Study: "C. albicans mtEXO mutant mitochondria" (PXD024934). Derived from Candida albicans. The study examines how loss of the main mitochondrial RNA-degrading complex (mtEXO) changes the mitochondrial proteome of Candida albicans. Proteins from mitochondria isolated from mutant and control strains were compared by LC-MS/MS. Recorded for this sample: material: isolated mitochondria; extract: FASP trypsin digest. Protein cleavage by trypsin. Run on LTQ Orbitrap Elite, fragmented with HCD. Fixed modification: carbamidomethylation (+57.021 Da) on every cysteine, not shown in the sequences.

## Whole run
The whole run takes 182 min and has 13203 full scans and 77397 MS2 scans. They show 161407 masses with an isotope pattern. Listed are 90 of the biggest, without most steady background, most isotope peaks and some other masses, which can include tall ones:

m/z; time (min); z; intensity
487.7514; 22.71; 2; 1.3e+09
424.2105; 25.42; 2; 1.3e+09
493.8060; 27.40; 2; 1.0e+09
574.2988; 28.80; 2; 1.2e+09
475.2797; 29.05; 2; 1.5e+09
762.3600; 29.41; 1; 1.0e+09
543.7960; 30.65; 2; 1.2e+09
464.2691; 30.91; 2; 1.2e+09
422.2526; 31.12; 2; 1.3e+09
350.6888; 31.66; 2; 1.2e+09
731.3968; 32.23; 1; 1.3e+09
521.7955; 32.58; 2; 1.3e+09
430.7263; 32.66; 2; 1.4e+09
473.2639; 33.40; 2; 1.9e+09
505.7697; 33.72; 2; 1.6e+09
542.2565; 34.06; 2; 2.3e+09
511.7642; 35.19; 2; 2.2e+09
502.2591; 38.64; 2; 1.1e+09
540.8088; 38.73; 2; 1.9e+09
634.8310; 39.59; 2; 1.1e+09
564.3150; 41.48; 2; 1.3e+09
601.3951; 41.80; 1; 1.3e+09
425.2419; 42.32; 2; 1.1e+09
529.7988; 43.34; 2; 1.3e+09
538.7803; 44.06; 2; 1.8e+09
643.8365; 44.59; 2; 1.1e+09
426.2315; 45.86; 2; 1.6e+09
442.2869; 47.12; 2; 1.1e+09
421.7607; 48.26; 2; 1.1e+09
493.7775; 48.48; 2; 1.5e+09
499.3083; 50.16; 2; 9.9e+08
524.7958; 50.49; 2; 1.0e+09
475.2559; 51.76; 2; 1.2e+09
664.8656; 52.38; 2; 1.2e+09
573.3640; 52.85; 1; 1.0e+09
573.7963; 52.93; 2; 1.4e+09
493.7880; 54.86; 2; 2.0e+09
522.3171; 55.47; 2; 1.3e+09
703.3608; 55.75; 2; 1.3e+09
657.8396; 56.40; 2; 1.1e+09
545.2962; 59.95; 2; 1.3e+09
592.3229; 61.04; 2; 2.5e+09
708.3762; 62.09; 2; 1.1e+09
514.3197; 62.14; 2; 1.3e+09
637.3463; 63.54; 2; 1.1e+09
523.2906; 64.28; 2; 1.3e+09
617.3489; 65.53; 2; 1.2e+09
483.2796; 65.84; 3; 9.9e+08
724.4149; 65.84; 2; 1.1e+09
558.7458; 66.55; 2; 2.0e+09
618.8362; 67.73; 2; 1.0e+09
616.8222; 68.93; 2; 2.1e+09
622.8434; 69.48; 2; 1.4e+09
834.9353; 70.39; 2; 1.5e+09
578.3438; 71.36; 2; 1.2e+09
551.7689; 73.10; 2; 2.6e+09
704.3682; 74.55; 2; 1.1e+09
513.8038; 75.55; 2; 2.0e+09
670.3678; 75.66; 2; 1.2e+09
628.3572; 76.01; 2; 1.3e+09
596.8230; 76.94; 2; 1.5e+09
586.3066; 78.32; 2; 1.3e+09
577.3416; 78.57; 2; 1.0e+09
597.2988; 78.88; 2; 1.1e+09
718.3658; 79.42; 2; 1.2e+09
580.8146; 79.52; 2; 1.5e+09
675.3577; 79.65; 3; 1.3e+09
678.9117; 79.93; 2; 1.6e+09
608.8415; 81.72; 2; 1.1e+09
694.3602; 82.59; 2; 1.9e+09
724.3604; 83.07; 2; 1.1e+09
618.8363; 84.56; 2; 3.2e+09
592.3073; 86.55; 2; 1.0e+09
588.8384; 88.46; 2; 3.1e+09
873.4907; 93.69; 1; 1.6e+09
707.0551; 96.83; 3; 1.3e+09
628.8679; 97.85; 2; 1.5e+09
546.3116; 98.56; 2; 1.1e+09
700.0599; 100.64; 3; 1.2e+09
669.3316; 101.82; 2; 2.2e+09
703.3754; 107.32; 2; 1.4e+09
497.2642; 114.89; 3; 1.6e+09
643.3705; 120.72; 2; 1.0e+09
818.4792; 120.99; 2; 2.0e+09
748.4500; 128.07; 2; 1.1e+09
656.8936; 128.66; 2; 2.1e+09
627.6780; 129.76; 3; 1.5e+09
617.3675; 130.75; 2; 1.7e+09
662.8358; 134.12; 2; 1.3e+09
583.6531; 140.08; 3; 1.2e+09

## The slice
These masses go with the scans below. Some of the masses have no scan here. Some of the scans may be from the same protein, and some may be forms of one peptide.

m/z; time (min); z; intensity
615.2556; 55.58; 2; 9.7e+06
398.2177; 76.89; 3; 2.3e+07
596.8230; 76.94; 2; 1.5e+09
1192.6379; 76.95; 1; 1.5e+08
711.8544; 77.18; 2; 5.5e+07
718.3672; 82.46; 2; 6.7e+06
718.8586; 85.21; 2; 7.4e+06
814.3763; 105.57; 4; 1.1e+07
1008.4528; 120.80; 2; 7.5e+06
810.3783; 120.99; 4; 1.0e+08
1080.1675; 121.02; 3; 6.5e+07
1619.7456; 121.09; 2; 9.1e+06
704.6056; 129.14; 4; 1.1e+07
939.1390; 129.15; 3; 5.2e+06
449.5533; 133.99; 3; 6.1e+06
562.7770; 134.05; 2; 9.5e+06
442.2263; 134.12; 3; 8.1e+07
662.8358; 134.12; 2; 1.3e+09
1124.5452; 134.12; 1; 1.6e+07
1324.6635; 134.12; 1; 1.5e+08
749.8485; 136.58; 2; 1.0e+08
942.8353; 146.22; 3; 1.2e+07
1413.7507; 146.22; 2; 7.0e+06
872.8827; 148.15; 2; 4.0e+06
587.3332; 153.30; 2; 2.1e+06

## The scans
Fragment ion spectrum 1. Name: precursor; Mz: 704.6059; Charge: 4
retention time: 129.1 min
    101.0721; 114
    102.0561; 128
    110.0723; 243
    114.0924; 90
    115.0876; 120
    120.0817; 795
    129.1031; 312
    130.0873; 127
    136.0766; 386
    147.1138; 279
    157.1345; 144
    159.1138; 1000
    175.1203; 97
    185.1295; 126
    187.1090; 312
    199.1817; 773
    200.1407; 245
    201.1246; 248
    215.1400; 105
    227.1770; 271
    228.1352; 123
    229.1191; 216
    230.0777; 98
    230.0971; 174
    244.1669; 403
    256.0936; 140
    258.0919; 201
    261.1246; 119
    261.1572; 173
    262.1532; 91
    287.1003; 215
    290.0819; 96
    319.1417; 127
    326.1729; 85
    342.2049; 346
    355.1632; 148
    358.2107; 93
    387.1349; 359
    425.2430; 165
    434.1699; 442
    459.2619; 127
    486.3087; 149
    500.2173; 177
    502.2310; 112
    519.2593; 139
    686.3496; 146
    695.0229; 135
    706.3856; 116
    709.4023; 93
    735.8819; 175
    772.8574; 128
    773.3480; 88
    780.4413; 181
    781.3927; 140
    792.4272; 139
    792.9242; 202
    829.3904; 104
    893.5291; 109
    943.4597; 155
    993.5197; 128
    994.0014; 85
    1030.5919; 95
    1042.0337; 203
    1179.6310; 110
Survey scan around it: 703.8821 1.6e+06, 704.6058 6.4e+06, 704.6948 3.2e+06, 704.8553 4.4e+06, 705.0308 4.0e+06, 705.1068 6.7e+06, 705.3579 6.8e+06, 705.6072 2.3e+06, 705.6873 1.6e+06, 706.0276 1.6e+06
Annotation: 102.0561 E immonium, 110.0723 H immonium, 120.0817 F immonium, 129.1031 y1-H2O, 130.0873 y1-NH3, 136.0766 Y immonium, 147.1138 y1, 159.1138 a2, 187.1090 b2, 244.1669 y2, 287.1003 GND internal, 319.1417 FGN internal, 326.1729 DIP internal, 358.2107 y3, 387.1349 PCE internal, 434.1699 FGND internal, 459.2619 y4, 500.2173 IPCE internal, 695.0229 y17^3+, 709.4023 y6, 735.8819 y12^2+, 780.4413 y7, 792.4272 y13^2+, 792.9242 y13^2+ 13C, 893.5291 y8, 1030.5919 y9, 1042.0337 y17^2+
Putative peptide: SVFGNDIPCEILYNYHLAHITNPK (firm)
Source protein: Uncharacterized protein (CAALFM_C400050WA, A0A1D8PL18)

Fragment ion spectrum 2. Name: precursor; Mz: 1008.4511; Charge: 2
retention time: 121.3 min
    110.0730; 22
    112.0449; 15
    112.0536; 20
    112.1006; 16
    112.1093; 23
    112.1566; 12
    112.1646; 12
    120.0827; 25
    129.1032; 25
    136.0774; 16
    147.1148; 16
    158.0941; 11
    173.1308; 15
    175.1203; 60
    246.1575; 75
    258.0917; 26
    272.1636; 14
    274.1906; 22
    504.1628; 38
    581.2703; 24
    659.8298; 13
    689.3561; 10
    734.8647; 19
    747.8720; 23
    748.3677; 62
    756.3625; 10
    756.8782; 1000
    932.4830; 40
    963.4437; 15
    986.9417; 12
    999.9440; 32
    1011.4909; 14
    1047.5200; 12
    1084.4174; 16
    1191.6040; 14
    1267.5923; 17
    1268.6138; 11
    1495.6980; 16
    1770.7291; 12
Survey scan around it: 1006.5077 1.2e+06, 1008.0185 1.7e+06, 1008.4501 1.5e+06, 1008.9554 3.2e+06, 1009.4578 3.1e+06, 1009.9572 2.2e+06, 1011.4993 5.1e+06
Annotation: 158.0941 y1-NH3, 175.1203 y1, 246.1575 y2, 258.0917 b2, 272.1636 ATV internal, 504.1628 b4, 581.2703 PPRDD internal, 659.8298 y12^2+, 689.3561 y6, 747.8720 y14-H2O^2+, 748.3677 y14-NH3^2+, 756.8782 y14^2+, 932.4830 y9, 999.9440 p-NH3^2+, 1047.5200 y10, 1084.4174 b9, 1495.6980 y14-NH3, 1770.7291 b16
Putative peptide: PCMDPPRDDTAATVNEAR (good)
Source protein: Plasma membrane ATPase 1 (PMA1, P28877)

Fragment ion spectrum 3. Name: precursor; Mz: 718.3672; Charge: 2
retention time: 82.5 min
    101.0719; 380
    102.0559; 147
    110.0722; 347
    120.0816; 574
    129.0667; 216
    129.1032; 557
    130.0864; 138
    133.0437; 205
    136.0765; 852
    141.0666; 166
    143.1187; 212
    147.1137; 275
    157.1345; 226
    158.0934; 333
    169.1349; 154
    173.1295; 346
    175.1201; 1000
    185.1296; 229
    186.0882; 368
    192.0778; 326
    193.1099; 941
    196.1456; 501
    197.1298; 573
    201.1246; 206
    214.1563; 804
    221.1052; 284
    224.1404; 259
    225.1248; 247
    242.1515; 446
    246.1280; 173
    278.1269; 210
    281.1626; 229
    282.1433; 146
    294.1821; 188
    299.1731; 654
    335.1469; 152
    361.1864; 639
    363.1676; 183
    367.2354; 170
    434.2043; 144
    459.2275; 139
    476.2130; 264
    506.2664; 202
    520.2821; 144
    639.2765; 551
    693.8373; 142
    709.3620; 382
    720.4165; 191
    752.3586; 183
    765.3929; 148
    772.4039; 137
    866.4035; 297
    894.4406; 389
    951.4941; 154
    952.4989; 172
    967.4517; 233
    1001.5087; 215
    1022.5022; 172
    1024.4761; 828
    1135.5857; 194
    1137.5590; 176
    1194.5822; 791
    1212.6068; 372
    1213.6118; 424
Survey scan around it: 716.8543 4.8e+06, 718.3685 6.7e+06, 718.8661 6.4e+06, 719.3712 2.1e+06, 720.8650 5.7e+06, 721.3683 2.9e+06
Annotation: 101.0719 a1, 136.0765 Y immonium, 158.0934 y1-NH3, 175.1201 y1, 214.1563 a2, 224.1404 b2-H2O, 225.1248 b2-NH3, 242.1515 b2, 281.1626 b3-H2O, 282.1433 b3-NH3, 299.1731 b3, 361.1864 y3, 476.2130 y4, 639.2765 y5, 709.3620 p-H2O^2+, 752.3586 y6, 866.4035 y7, 967.4517 y8, 1024.4761 y9, 1137.5590 y10, 1194.5822 y11
Putative peptide: QLGLGTNIYDADR (firm)
Source protein: Plasma membrane ATPase 1 (PMA1, P28877)

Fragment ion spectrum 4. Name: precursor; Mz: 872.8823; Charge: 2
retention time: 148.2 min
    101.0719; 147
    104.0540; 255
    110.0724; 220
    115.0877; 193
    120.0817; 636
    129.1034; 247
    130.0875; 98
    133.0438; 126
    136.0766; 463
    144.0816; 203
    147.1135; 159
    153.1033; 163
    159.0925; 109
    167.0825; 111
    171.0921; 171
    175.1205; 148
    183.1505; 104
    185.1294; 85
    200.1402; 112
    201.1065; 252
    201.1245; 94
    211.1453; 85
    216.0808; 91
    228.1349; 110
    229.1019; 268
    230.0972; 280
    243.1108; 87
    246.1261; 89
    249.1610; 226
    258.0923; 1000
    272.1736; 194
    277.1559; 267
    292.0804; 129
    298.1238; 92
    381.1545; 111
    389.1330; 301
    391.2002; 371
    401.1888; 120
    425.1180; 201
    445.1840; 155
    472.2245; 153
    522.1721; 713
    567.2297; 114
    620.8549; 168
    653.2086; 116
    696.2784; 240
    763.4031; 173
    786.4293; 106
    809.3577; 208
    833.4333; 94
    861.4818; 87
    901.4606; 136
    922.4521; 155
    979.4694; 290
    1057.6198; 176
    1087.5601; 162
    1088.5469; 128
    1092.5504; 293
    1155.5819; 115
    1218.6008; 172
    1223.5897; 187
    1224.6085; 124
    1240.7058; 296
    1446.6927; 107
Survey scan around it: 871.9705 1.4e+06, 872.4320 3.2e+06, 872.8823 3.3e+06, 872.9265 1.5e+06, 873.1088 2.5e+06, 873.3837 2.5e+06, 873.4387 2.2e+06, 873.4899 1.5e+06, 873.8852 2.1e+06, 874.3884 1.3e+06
Annotation: 104.0540 M immonium, 110.0724 H immonium, 133.0438 C(cam) immonium, 159.0925 W immonium, 381.1545 b4, 389.1330 MPC internal, 425.1180 y3, 522.1721 y4, 567.2297 b5, 653.2086 y5, 696.2784 b6, 809.3577 b7, 922.4521 b8, 979.4694 b9, 1092.5504 b10, 1223.5897 b11
Putative peptide: GEGHWEILGIMPCMD (firm)
Source protein: Plasma membrane ATPase 1 (PMA1, P28877)

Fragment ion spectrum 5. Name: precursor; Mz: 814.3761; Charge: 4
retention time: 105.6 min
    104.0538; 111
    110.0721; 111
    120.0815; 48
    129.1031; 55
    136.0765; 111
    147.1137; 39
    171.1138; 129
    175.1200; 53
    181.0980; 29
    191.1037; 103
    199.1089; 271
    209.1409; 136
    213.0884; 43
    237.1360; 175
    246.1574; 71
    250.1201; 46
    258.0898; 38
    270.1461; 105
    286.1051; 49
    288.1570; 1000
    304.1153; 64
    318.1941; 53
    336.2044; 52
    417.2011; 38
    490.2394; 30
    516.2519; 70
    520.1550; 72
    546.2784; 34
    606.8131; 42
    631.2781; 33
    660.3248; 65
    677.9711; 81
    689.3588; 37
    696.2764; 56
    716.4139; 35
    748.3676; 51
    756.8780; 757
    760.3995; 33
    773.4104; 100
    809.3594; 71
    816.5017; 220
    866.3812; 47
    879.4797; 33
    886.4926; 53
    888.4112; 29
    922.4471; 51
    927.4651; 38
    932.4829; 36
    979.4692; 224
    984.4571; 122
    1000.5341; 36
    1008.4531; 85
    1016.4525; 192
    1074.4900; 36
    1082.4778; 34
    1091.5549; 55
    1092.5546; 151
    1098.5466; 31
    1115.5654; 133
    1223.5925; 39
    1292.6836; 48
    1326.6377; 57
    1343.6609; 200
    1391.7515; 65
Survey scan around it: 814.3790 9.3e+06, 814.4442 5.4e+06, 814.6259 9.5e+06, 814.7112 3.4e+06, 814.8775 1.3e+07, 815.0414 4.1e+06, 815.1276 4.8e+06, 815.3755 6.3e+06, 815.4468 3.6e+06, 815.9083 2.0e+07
Compared with scan 2, this peptide measures about 1238.59 Da heavier. Recurring here: that scan's y1, y2, y6, y9 and y14^2+.
Annotation: 104.0538 M immonium, 110.0721 H immonium, 175.1200 y1, 246.1574 y2, 490.2394 b9^2+, 520.1550 PCM(+15.99)D internal, 677.9711 y18^3+, 689.3588 y6, 696.2764 b6, 748.3676 y14-NH3^2+, 756.8780 y14^2+, 760.3995 y7, 809.3594 b7, 922.4471 b8, 932.4829 y9, 979.4692 b9, 984.4571 y18-CH4SO^2+, 1016.4525 y18^2+, 1092.5546 b10, 1223.5925 b11
Putative peptide: GEGHWEILGIMPCM(+15.99)DPPRDDTAATVNEAR (good)
Source protein: Plasma membrane ATPase 1 (PMA1, P28877)

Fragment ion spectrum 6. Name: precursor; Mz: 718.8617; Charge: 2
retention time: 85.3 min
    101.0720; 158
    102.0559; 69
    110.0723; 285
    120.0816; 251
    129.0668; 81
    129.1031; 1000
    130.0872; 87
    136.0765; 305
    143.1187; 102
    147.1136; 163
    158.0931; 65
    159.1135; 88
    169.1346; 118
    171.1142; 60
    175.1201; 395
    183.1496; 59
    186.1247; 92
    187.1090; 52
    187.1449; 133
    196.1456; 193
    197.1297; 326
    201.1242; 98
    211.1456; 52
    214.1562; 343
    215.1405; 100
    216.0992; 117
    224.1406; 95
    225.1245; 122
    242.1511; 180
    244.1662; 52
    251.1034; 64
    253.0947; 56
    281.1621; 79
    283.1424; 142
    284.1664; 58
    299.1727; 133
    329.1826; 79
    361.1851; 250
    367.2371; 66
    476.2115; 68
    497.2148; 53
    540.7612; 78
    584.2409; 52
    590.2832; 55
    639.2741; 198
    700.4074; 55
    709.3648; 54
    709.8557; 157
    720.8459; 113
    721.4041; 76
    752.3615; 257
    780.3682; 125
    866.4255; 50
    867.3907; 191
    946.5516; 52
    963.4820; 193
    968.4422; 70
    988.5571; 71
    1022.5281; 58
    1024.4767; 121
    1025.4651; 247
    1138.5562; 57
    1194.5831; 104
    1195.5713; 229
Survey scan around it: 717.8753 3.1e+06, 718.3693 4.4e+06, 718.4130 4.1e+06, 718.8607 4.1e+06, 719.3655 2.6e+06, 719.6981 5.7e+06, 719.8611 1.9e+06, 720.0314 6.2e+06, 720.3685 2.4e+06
Against scan 3, this peptide measures about 0.99 Da heavier. The peaks in common include that scan's b2, b3, y1, y3, y4, y5 and y6. Moved by the same mass: scan 3's y7 to 867.3907, y8 to 968.4422, y9 to 1025.4651, y10 to 1138.5562, y11 to 1195.5713.
Annotation: 101.0720 a1, 136.0765 Y immonium, 143.1187 LG-CO internal, 158.0931 y1-NH3, 171.1142 LG internal, 175.1201 y1, 214.1562 a2, 224.1406 b2-H2O, 225.1245 b2-NH3, 242.1511 b2, 281.1621 b3-H2O, 299.1727 b3, 329.1826 GLGT internal, 361.1851 y3, 476.2115 y4, 639.2741 y5, 709.8557 p-H2O^2+, 752.3615 y6, 867.3907 y7, 968.4422 y8, 1025.4651 y9, 1138.5562 y10, 1195.5713 y11
Putative peptide: QLGLGTN(+0.98)IYDADR (firm)
Source protein: Plasma membrane ATPase 1 (PMA1, P28877)

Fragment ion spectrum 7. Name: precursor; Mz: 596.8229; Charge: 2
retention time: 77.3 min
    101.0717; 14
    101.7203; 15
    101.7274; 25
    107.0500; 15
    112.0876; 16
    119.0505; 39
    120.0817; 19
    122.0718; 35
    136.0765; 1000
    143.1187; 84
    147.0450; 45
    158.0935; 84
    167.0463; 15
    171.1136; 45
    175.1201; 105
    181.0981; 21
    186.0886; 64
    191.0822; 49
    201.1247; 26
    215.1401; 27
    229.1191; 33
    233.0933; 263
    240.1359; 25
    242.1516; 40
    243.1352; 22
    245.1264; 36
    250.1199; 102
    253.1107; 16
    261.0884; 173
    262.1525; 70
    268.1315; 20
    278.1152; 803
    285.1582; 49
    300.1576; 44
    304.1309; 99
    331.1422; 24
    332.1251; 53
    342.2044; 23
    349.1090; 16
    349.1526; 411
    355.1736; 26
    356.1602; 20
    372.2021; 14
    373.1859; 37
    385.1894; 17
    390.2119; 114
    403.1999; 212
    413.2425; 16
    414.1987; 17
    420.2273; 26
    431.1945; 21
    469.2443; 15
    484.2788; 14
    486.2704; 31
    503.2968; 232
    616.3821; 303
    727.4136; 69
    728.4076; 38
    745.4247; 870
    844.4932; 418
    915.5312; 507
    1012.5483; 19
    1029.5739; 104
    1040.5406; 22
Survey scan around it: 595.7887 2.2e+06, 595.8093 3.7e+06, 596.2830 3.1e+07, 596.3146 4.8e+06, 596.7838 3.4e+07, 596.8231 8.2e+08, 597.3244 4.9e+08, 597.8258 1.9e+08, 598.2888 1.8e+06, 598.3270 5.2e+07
Annotation: 101.0717 Q immonium, 112.0876 R-NH3 immonium, 136.0765 Y immonium, 143.1187 AV-CO internal, 158.0935 y1-NH3, 171.1136 AV internal, 175.1201 y1, 186.0886 NA internal, 201.1247 VE-CO internal, 215.1401 EI-CO internal, 229.1191 VE internal, 242.1516 LQ internal, 243.1352 EI internal, 245.1264 y2-NH3, 250.1199 a2, 261.0884 b2-NH3, 262.1525 y2, 278.1152 b2, 285.1582 NAV internal, 300.1576 AVE internal, 331.1422 b3-H2O, 332.1251 b3-NH3, 342.2044 VEI internal, 349.1526 b3, 372.2021 y3-H2O, 373.1859 y3-NH3, 390.2119 y3, 413.2425 AVEI internal, 414.1987 NAVE internal, 431.1945 b4-NH3, 484.2788 EILQ internal, 486.2704 y4-NH3, 503.2968 y4, 616.3821 y5, 727.4136 y6-H2O, 745.4247 y6, 844.4932 y7, 915.5312 y8, 1012.5483 y9-NH3, 1029.5739 y9
Putative peptide: YNAVEILQSR (firm)
Source protein: Plasma membrane ATPase 1 (PMA1, P28877)

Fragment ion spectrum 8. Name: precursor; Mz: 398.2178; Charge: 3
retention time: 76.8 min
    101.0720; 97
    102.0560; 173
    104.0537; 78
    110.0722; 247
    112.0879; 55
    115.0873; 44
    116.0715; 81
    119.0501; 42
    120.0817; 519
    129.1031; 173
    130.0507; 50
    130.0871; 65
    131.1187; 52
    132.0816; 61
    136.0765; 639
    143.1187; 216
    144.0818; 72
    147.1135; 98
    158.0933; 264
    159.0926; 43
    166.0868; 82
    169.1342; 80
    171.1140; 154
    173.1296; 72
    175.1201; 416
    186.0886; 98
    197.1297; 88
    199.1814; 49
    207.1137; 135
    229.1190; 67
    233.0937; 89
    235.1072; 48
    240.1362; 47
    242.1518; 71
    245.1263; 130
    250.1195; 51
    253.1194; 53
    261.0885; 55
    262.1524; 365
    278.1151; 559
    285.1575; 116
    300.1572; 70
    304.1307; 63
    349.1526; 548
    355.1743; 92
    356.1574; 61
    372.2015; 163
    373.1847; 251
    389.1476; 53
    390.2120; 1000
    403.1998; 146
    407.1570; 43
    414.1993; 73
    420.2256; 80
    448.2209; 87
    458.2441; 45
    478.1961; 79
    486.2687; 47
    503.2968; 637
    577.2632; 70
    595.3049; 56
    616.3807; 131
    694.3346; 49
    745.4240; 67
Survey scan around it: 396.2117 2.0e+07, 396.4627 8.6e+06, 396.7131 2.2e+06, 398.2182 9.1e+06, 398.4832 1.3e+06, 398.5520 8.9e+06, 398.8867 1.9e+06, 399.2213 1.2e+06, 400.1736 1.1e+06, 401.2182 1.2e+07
Same neutral mass as scan 7, at another charge and at about the same time. Recurring here: that scan's b2, b3, y1, y2, y3, y4, y5 and y6.
Annotation: 101.0720 Q immonium, 102.0560 E immonium, 112.0879 R-NH3 immonium, 136.0765 Y immonium, 143.1187 AV-CO internal, 158.0933 y1-NH3, 171.1140 AV internal, 175.1201 y1, 186.0886 NA internal, 229.1190 VE internal, 242.1518 LQ internal, 245.1263 y2-NH3, 250.1195 a2, 261.0885 b2-NH3, 262.1524 y2, 278.1151 b2, 285.1575 NAV internal, 300.1572 AVE internal, 349.1526 b3, 372.2015 y3-H2O, 373.1847 y3-NH3, 390.2120 y3, 414.1993 NAVE internal, 420.2256 a4, 448.2209 b4, 486.2687 y4-NH3, 503.2968 y4, 577.2632 b5, 616.3807 y5, 745.4240 y6
Putative peptide: YNAVEILQSR (firm)
Source protein: Plasma membrane ATPase 1 (PMA1, P28877)

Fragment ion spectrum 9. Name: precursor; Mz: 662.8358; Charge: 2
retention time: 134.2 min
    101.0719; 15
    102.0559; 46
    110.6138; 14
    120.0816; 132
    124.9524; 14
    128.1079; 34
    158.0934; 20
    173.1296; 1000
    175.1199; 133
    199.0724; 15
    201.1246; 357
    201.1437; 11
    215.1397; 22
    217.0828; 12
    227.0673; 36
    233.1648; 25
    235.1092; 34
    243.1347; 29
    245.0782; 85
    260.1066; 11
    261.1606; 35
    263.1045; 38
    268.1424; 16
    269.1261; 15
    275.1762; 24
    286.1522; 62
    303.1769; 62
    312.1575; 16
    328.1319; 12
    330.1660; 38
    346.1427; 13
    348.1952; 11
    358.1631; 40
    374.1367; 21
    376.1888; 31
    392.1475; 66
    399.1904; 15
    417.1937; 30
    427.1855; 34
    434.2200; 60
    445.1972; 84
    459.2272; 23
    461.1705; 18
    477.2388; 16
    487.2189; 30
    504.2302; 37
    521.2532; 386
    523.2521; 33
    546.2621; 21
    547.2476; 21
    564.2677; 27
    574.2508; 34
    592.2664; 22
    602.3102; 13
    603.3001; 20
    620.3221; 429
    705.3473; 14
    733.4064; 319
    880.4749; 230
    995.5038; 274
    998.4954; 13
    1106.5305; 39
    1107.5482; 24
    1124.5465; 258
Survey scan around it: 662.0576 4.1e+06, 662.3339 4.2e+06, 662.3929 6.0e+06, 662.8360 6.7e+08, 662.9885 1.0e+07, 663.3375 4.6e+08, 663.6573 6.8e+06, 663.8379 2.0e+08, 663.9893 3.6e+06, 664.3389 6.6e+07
Annotation: 101.0719 Q immonium, 102.0559 E immonium, 120.0816 F immonium, 158.0934 y1-NH3, 173.1296 a2, 175.1199 y1, 201.1246 b2, 215.1397 LE-CO internal, 217.0828 ED-CO internal, 227.0673 ED-H2O internal, 233.1648 FL-CO internal, 235.1092 DF-CO internal, 243.1347 LE internal, 245.0782 ED internal, 260.1066 MQ internal, 261.1606 FL internal, 263.1045 DF internal, 286.1522 y2-NH3, 303.1769 y2, 312.1575 b3-H2O, 330.1660 b3, 358.1631 LED internal, 374.1367 EDF-H2O internal, 376.1888 DFL internal, 392.1475 EDF internal, 417.1937 y3-NH3, 427.1855 b4-H2O, 434.2200 y3, 445.1972 b4, 504.2302 y4-NH3, 521.2532 y4, 564.2677 a5, 574.2508 b5-H2O, 592.2664 b5, 602.3102 y5-H2O, 603.3001 y5-NH3, 620.3221 y5, 705.3473 b6, 733.4064 y6, 880.4749 y7, 995.5038 y8, 1106.5305 y9-H2O, 1124.5465 y9
Putative peptide: SLEDFLVSMQR (firm)
Source protein: Plasma membrane ATPase 1 (PMA1, P28877)

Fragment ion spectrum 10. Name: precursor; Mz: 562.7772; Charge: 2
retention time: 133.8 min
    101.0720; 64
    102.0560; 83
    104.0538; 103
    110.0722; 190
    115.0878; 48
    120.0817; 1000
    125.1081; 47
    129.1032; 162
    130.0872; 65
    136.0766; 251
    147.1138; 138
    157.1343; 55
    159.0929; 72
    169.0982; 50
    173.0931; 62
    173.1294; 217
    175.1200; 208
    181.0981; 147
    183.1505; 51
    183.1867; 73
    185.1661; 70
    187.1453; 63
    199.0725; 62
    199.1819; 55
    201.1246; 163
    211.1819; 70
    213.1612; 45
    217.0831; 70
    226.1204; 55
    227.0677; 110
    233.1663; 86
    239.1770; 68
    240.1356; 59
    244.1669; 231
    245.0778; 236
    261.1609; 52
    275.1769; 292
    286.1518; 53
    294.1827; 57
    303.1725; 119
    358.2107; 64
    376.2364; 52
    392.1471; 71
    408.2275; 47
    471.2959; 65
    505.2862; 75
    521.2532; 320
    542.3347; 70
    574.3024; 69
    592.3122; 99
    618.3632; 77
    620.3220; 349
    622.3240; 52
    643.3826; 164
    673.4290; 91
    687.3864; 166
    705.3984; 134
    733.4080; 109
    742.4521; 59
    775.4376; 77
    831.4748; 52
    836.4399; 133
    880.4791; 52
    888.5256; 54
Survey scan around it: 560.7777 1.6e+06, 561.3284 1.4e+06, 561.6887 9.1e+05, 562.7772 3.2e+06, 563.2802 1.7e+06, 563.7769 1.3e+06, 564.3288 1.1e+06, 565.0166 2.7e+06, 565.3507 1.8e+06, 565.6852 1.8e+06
Relative to scan 9, the neutral mass is about 200.12 Da lighter. Shared peaks include that scan's y1, y4, y5, y6 and y7. Moved by the same mass: scan 9's b4 to 245.0778 (b2 here), b5 to 392.1471 (b3 here).
Annotation: 101.0720 Q immonium, 102.0560 a1, 104.0538 M immonium, 120.0817 F immonium, 175.1200 y1, 217.0831 a2, 227.0677 b2-H2O, 245.0778 b2, 286.1518 y2-NH3, 392.1471 b3, 521.2532 y4, 620.3220 y5, 733.4080 y6, 880.4791 y7
Putative peptide: EDFLVSMQR (firm)
Source protein: Plasma membrane ATPase 1 (PMA1, P28877)

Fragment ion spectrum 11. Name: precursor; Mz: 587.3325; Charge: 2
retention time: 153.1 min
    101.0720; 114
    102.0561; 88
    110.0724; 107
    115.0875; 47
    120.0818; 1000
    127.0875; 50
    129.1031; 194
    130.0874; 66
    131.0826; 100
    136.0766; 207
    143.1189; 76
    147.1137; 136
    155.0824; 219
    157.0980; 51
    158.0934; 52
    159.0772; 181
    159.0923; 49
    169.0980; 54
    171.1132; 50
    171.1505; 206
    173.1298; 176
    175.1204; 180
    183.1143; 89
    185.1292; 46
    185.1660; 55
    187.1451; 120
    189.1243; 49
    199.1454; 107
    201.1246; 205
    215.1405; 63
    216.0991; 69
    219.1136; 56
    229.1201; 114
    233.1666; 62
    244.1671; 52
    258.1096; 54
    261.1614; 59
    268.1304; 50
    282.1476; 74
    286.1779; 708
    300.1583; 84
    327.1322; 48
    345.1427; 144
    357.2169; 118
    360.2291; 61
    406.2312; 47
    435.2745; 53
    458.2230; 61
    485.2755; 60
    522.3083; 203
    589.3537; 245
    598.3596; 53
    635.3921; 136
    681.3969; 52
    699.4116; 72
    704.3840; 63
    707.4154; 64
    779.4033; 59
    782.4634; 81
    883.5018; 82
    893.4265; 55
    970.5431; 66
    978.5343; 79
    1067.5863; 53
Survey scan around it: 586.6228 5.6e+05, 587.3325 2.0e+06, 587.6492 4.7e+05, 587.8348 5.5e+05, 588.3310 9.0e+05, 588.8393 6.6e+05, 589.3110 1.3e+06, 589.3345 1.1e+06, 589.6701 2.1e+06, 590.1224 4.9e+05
Annotation: 120.0818 F immonium, 131.0826 a2, 159.0772 b2, 171.1132 y2-H2O, 189.1243 y2, 258.1096 AAD internal, 286.1779 y3, 300.1583 ADI internal, 327.1322 b4-H2O, 345.1427 b4, 357.2169 y4, 360.2291 IVF internal, 458.2230 b5
Putative peptide: SAADIVFLAPGL (firm)
Source protein: Plasma membrane ATPase 1 (PMA1, P28877)

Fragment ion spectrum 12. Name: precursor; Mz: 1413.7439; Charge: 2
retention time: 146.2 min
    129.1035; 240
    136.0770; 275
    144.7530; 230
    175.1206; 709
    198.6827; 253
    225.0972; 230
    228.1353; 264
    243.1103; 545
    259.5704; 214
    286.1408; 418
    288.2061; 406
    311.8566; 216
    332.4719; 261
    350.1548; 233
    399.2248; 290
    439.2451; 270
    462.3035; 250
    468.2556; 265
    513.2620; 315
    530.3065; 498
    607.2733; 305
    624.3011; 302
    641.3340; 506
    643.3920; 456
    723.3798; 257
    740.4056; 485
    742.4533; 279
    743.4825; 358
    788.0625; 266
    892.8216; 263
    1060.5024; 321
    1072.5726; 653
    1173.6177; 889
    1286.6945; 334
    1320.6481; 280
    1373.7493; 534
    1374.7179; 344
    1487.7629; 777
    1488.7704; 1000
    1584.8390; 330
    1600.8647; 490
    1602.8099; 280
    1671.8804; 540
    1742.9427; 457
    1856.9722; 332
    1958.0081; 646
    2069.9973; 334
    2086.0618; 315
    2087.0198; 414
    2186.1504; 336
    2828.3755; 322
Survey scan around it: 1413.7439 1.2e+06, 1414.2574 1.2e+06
Annotation: 175.1206 y1, 228.1353 LN internal, 243.1103 NQ internal, 286.1408 b3, 288.2061 y2, 399.2248 b4, 513.2620 b5, 530.3065 y4, 624.3011 b6-NH3, 641.3340 b6, 643.3920 y5, 723.3798 b7-NH3, 740.4056 b7, 742.4533 y6, 1072.5726 y9, 1173.6177 y10, 1286.6945 y11, 1373.7493 y12, 1487.7629 y13, 1488.7704 y13 13C, 1600.8647 y14, 1671.8804 y15, 1742.9427 y16, 1856.9722 y17, 1958.0081 y18, 2086.0618 y19
Putative peptide: DGLLNQVQTNAAINSITSNEVLNQIR as its M+1 isotope (fair); DGLLNQVQ(+0.98)TNAAINSITSNEVLNQIR (speculative)
Source protein: Uncharacterized protein (CAALFM_C400050WA, A0A1D8PL18)

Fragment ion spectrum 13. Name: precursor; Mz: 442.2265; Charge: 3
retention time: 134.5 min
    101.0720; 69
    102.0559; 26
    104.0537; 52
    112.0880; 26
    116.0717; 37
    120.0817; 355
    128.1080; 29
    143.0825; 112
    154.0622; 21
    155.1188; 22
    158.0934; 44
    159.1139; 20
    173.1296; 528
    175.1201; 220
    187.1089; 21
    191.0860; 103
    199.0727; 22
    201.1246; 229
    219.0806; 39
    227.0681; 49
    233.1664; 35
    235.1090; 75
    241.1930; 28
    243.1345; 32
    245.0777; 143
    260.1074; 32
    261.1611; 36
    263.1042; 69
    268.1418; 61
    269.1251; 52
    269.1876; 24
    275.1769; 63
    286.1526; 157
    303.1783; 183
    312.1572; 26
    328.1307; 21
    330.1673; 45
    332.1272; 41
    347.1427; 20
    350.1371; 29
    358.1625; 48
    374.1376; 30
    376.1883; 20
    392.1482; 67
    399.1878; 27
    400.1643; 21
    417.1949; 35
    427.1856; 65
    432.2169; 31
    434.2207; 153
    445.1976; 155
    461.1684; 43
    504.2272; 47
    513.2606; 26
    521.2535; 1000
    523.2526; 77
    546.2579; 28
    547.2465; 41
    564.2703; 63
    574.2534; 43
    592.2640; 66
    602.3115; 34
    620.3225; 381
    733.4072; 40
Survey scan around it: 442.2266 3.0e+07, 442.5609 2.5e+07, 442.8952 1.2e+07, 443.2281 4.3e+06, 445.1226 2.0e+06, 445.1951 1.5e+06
The same neutral mass as scan 9, in a different charge state and at about the same time. The peaks in common include that scan's b4, b5, y1, y2, y3, y4, y5 and y6.
Annotation: 101.0720 Q immonium, 102.0559 E immonium, 104.0537 M immonium, 112.0880 R-NH3 immonium, 120.0817 F immonium, 158.0934 y1-NH3, 159.1139 VS-CO internal, 173.1296 a2, 175.1201 y1, 187.1089 VS internal, 191.0860 SM-CO internal, 201.1246 b2, 219.0806 SM internal, 227.0681 ED-H2O internal, 233.1664 FL-CO internal, 235.1090 DF-CO internal, 243.1345 LE internal, 245.0777 ED internal, 260.1074 MQ internal, 261.1611 FL internal, 263.1042 DF internal, 286.1526 y2-NH3, 303.1783 y2, 312.1572 b3-H2O, 330.1673 b3, 347.1427 SMQ internal, 358.1625 LED internal, 374.1376 EDF-H2O internal, 376.1883 DFL internal, 392.1482 EDF internal, 417.1949 y3-NH3, 427.1856 b4-H2O, 434.2207 y3, 445.1976 b4, 504.2272 y4-NH3, 521.2535 y4, 564.2703 a5, 574.2534 b5-H2O, 592.2640 b5, 602.3115 y5-H2O, 620.3225 y5, 733.4072 y6
Putative peptide: SLEDFLVSMQR (firm)
Source protein: Plasma membrane ATPase 1 (PMA1, P28877)

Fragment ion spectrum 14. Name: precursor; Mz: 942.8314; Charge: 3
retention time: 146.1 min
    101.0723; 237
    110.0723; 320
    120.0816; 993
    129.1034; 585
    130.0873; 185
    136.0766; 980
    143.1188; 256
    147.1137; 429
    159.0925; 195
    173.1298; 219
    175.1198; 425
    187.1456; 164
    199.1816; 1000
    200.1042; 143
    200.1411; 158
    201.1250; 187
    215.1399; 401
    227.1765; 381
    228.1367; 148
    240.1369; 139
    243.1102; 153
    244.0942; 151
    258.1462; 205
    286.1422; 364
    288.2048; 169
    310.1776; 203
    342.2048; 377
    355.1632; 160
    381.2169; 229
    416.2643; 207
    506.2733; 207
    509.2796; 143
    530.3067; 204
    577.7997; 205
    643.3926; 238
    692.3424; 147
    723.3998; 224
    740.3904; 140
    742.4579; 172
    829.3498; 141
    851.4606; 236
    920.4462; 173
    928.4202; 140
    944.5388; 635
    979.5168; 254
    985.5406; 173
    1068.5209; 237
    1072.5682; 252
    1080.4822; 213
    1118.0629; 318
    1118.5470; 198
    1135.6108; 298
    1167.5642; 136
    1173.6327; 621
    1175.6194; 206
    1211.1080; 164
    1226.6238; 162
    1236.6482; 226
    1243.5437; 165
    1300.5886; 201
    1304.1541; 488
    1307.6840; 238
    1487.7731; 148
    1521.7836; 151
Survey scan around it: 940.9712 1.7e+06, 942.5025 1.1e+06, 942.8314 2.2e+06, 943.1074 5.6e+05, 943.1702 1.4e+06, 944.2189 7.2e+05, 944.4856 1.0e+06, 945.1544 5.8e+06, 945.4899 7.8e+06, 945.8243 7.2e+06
Annotation: 101.0723 Q immonium, 175.1198 y1, 258.1462 a3, 286.1422 b3, 288.2048 y2, 342.2048 EVL internal, 381.2169 b4-H2O, 416.2643 y3, 530.3067 y4, 643.3926 y5, 740.3904 b7, 742.4579 y6, 979.5168 y18^2+, 985.5406 y8, 1072.5682 y9, 1173.6327 y10, 1487.7731 y13, 1521.7836 b15-H2O
Putative peptide: DGLLNQVQTNAAINSITSNEVLNQIR as its M+1 isotope (speculative); DGLLNQVQTN(+0.98)AAINSITSNEVLNQIR (speculative); DGLLNQVQ(+0.98)TNAAINSITSNEVLNQIR (speculative); DGLLNQVQTNAAIN(+0.98)SITSNEVLNQIR (speculative)
Source protein: Uncharacterized protein (CAALFM_C400050WA, A0A1D8PL18)

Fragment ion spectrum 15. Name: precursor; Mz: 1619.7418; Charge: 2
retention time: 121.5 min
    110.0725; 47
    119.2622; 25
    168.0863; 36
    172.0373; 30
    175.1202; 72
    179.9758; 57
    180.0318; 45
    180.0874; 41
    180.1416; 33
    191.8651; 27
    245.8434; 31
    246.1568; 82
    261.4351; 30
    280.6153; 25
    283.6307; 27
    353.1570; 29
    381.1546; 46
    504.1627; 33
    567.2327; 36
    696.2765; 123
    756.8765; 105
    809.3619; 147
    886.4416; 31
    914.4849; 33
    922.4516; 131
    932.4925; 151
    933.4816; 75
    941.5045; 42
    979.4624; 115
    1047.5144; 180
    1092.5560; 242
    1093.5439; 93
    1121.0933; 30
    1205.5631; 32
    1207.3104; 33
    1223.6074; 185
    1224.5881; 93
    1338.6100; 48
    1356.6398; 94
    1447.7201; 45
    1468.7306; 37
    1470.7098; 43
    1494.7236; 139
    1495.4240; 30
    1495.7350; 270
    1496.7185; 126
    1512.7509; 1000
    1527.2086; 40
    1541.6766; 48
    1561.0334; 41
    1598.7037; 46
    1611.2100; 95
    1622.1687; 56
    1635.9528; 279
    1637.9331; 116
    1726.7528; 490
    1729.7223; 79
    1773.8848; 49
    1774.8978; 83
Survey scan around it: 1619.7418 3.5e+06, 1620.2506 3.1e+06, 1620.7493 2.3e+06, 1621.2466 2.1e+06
Compared with scan 5, this peptide measures about 16.01 Da lighter. Shared peaks include scan 5's b8, b9, b10, b11, y1, y2, y9 and y14^2+.
Annotation: 110.0725 H immonium, 175.1202 y1, 246.1568 y2, 353.1570 a4, 381.1546 b4, 504.1627 PCMD internal, 567.2327 b5, 696.2765 b6, 756.8765 y14^2+, 809.3619 b7, 914.4849 y9-H2O, 922.4516 b8, 932.4925 y9, 979.4624 b9, 1047.5144 y10, 1092.5560 b10, 1205.5631 b11-H2O, 1223.6074 b11, 1494.7236 y14-H2O, 1495.7350 y14-NH3, 1512.7509 y14, 1611.2100 p-NH3^2+, 1726.7528 b15
Putative peptide: GEGHWEILGIMPCMDPPRDDTAATVNEAR (good)
Source protein: Plasma membrane ATPase 1 (PMA1, P28877)

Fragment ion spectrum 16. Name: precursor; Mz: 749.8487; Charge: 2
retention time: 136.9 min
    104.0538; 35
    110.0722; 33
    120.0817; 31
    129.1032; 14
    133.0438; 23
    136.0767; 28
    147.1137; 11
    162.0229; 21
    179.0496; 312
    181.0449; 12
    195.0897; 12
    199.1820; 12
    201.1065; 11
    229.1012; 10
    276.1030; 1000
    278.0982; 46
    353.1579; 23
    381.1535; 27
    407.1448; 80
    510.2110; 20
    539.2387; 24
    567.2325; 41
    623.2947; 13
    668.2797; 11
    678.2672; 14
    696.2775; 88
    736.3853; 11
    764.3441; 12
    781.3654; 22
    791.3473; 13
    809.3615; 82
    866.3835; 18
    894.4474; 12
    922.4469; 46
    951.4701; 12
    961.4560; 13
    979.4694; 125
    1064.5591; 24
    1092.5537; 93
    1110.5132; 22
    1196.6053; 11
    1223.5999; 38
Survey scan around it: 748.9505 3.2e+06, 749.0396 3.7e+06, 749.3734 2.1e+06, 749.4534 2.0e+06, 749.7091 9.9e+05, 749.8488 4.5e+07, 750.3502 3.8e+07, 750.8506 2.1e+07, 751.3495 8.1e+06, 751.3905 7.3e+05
Against scan 4, the neutral mass is about 246.07 Da lighter. The peaks in common include scan 4's b4, b5, b6, b7, b8, b9, b10 and b11. Moved by the same mass: scan 4's y3 to 179.0496 (y1 here), y4 to 276.1030 (y2 here), y5 to 407.1448 (y3 here).
Annotation: 104.0538 M immonium, 110.0722 H immonium, 133.0438 C(cam) immonium, 179.0496 y1, 195.0897 GH internal, 201.1065 MP-CO internal, 229.1012 MP internal, 276.1030 y2, 353.1579 a4, 381.1535 b4, 407.1448 y3, 510.2110 EGHW internal, 539.2387 a5, 567.2325 b5, 668.2797 a6, 678.2672 b6-H2O, 696.2775 b6, 781.3654 a7, 791.3473 b7-H2O, 809.3615 b7, 894.4474 a8, 922.4469 b8, 951.4701 a9, 961.4560 b9-H2O, 979.4694 b9, 1064.5591 a10, 1092.5537 b10, 1223.5999 b11
Putative peptide: GEGHWEILGIMPC (firm)
Source protein: Plasma membrane ATPase 1 (PMA1, P28877)

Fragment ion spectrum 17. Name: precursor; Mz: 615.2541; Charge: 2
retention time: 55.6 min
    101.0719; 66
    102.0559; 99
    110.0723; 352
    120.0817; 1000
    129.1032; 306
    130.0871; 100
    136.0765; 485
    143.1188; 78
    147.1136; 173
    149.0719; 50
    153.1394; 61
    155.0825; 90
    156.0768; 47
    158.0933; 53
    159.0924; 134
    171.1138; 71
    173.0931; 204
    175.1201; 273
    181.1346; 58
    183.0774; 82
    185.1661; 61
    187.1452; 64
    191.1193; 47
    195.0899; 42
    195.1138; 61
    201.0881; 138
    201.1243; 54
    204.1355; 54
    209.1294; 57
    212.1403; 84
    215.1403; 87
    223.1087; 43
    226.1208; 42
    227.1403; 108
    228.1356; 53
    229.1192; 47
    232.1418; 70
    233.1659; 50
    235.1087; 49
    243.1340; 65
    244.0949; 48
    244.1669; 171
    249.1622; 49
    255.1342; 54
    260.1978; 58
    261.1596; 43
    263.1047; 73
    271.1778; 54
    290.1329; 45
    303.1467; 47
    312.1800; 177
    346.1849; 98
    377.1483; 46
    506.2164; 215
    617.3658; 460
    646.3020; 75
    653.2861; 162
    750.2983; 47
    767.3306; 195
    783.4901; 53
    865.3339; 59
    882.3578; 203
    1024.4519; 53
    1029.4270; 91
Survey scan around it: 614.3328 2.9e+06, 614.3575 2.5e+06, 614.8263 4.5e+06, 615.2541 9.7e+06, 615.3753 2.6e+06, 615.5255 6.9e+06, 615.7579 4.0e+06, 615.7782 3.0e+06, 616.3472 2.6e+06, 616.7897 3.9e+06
Annotation: 102.0559 a1, 120.0817 F immonium, 158.0933 y1-NH3, 173.0931 a2, 175.1201 y1, 183.0774 b2-H2O, 201.0881 b2, 232.1418 y2, 346.1849 y3, 377.1483 FDN internal, 506.2164 y4, 653.2861 y5, 750.2983 y6-NH3, 767.3306 y6, 865.3339 y7-NH3, 882.3578 y7, 1029.4270 y8
Putative peptide: EAFDNFCNGR (firm)
Source protein: Plasma membrane ATPase 1 (PMA1, P28877)

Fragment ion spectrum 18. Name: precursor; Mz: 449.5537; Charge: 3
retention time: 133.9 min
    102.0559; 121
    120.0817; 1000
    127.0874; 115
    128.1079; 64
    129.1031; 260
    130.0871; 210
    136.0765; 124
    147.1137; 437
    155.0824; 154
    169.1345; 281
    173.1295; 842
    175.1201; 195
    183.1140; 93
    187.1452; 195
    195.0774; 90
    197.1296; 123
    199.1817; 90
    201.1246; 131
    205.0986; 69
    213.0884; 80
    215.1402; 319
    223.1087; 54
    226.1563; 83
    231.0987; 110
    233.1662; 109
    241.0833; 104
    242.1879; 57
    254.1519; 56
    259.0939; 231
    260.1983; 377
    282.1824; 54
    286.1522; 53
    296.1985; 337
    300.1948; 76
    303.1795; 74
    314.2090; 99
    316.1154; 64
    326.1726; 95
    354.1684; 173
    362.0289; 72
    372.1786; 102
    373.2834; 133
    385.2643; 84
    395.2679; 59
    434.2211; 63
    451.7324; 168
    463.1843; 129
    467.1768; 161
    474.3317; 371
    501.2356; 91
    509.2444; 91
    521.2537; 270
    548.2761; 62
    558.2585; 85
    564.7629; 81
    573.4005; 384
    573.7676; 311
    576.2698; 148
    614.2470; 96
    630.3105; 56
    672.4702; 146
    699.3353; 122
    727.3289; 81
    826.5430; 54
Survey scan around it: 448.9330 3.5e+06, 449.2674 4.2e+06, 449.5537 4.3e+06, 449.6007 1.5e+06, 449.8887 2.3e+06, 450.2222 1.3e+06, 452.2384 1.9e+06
Compared with scan 13, this peptide measures about 21.98 Da heavier. The peaks in common include that scan's b2, y1, y2, y3 and y4. Shifted by that mass: scan 13's b4 to 467.1768, b5 to 614.2470.
Annotation: 102.0559 E immonium, 120.0817 F immonium, 173.1295 a2, 175.1201 y1, 183.1140 b2-H2O, 201.1246 b2, 282.1824 LVS-H2O internal, 286.1522 y2-NH3, 300.1948 LVS internal, 303.1795 y2, 434.2211 y3, 467.1768 b4, 509.2444 y8^2+, 521.2537 y4, 564.7629 y9-H2O^2+, 573.7676 y9^2+, 614.2470 b5, 630.3105 y10^2+, 699.3353 a6, 727.3289 b6
Putative peptide: SLEDFLVSMQR, carrying a sodium ion in place of a proton (+21.982 Da) at an undetermined site (good)
Source protein: Plasma membrane ATPase 1 (PMA1, P28877)

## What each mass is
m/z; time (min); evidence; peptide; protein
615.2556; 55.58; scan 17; EAFDNFCNGR; PMA1
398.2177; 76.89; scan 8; YNAVEILQSR; PMA1
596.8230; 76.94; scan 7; YNAVEILQSR; PMA1
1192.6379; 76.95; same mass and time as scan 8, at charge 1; YNAVEILQSR; PMA1
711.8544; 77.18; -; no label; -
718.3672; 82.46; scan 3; QLGLGTNIYDADR; PMA1
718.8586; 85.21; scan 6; QLGLGTN(+0.98)IYDADR; PMA1
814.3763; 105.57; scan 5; GEGHWEILGIMPCM(+15.99)DPPRDDTAATVNEAR; PMA1
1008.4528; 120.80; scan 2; PCMDPPRDDTAATVNEAR; PMA1
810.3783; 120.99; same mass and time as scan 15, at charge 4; GEGHWEILGIMPCMDPPRDDTAATVNEAR; PMA1
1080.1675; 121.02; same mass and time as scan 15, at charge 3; GEGHWEILGIMPCMDPPRDDTAATVNEAR; PMA1
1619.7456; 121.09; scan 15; GEGHWEILGIMPCMDPPRDDTAATVNEAR; PMA1
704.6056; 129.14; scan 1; SVFGNDIPCEILYNYHLAHITNPK; Uncharacterized protein (A0A1D8PL18)
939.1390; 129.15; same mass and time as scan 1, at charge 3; SVFGNDIPCEILYNYHLAHITNPK; Uncharacterized protein (A0A1D8PL18)
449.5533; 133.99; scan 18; SLEDFLVSMQR with a sodium ion in place of a proton (+21.982 Da); the site is not settled; PMA1
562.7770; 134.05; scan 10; EDFLVSMQR; PMA1
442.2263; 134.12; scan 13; SLEDFLVSMQR; PMA1
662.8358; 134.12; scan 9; SLEDFLVSMQR; PMA1
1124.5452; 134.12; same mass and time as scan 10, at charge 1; EDFLVSMQR; PMA1
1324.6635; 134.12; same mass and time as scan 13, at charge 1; SLEDFLVSMQR; PMA1
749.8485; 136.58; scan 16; GEGHWEILGIMPC; PMA1
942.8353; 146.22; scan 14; DGLLNQVQTNAAINSITSNEVLNQIR as its M+1 isotope (uncertain); Uncharacterized protein (A0A1D8PL18)
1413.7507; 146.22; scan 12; DGLLNQVQTNAAINSITSNEVLNQIR as its M+1 isotope (uncertain); Uncharacterized protein (A0A1D8PL18)
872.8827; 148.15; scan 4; GEGHWEILGIMPCMD; PMA1
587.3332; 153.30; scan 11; SAADIVFLAPGL; PMA1

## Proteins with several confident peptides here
- Scans 1, 12 and 14: 2 peptides of Uncharacterized protein (CAALFM_C400050WA, A0A1D8PL18). These scans cover residues 62-111 of its 282 residues.
- Scans 2, 3, 4, 5, 6, 7, 8, 9, 10, 11, 13, 15, 16, 17 and 18: 10 peptides of Plasma membrane ATPase 1 (PMA1, P28877). These scans cover residues 497-525, 548-560, 593-602, 637-648, 857-866 and 876-886 of its 895 residues.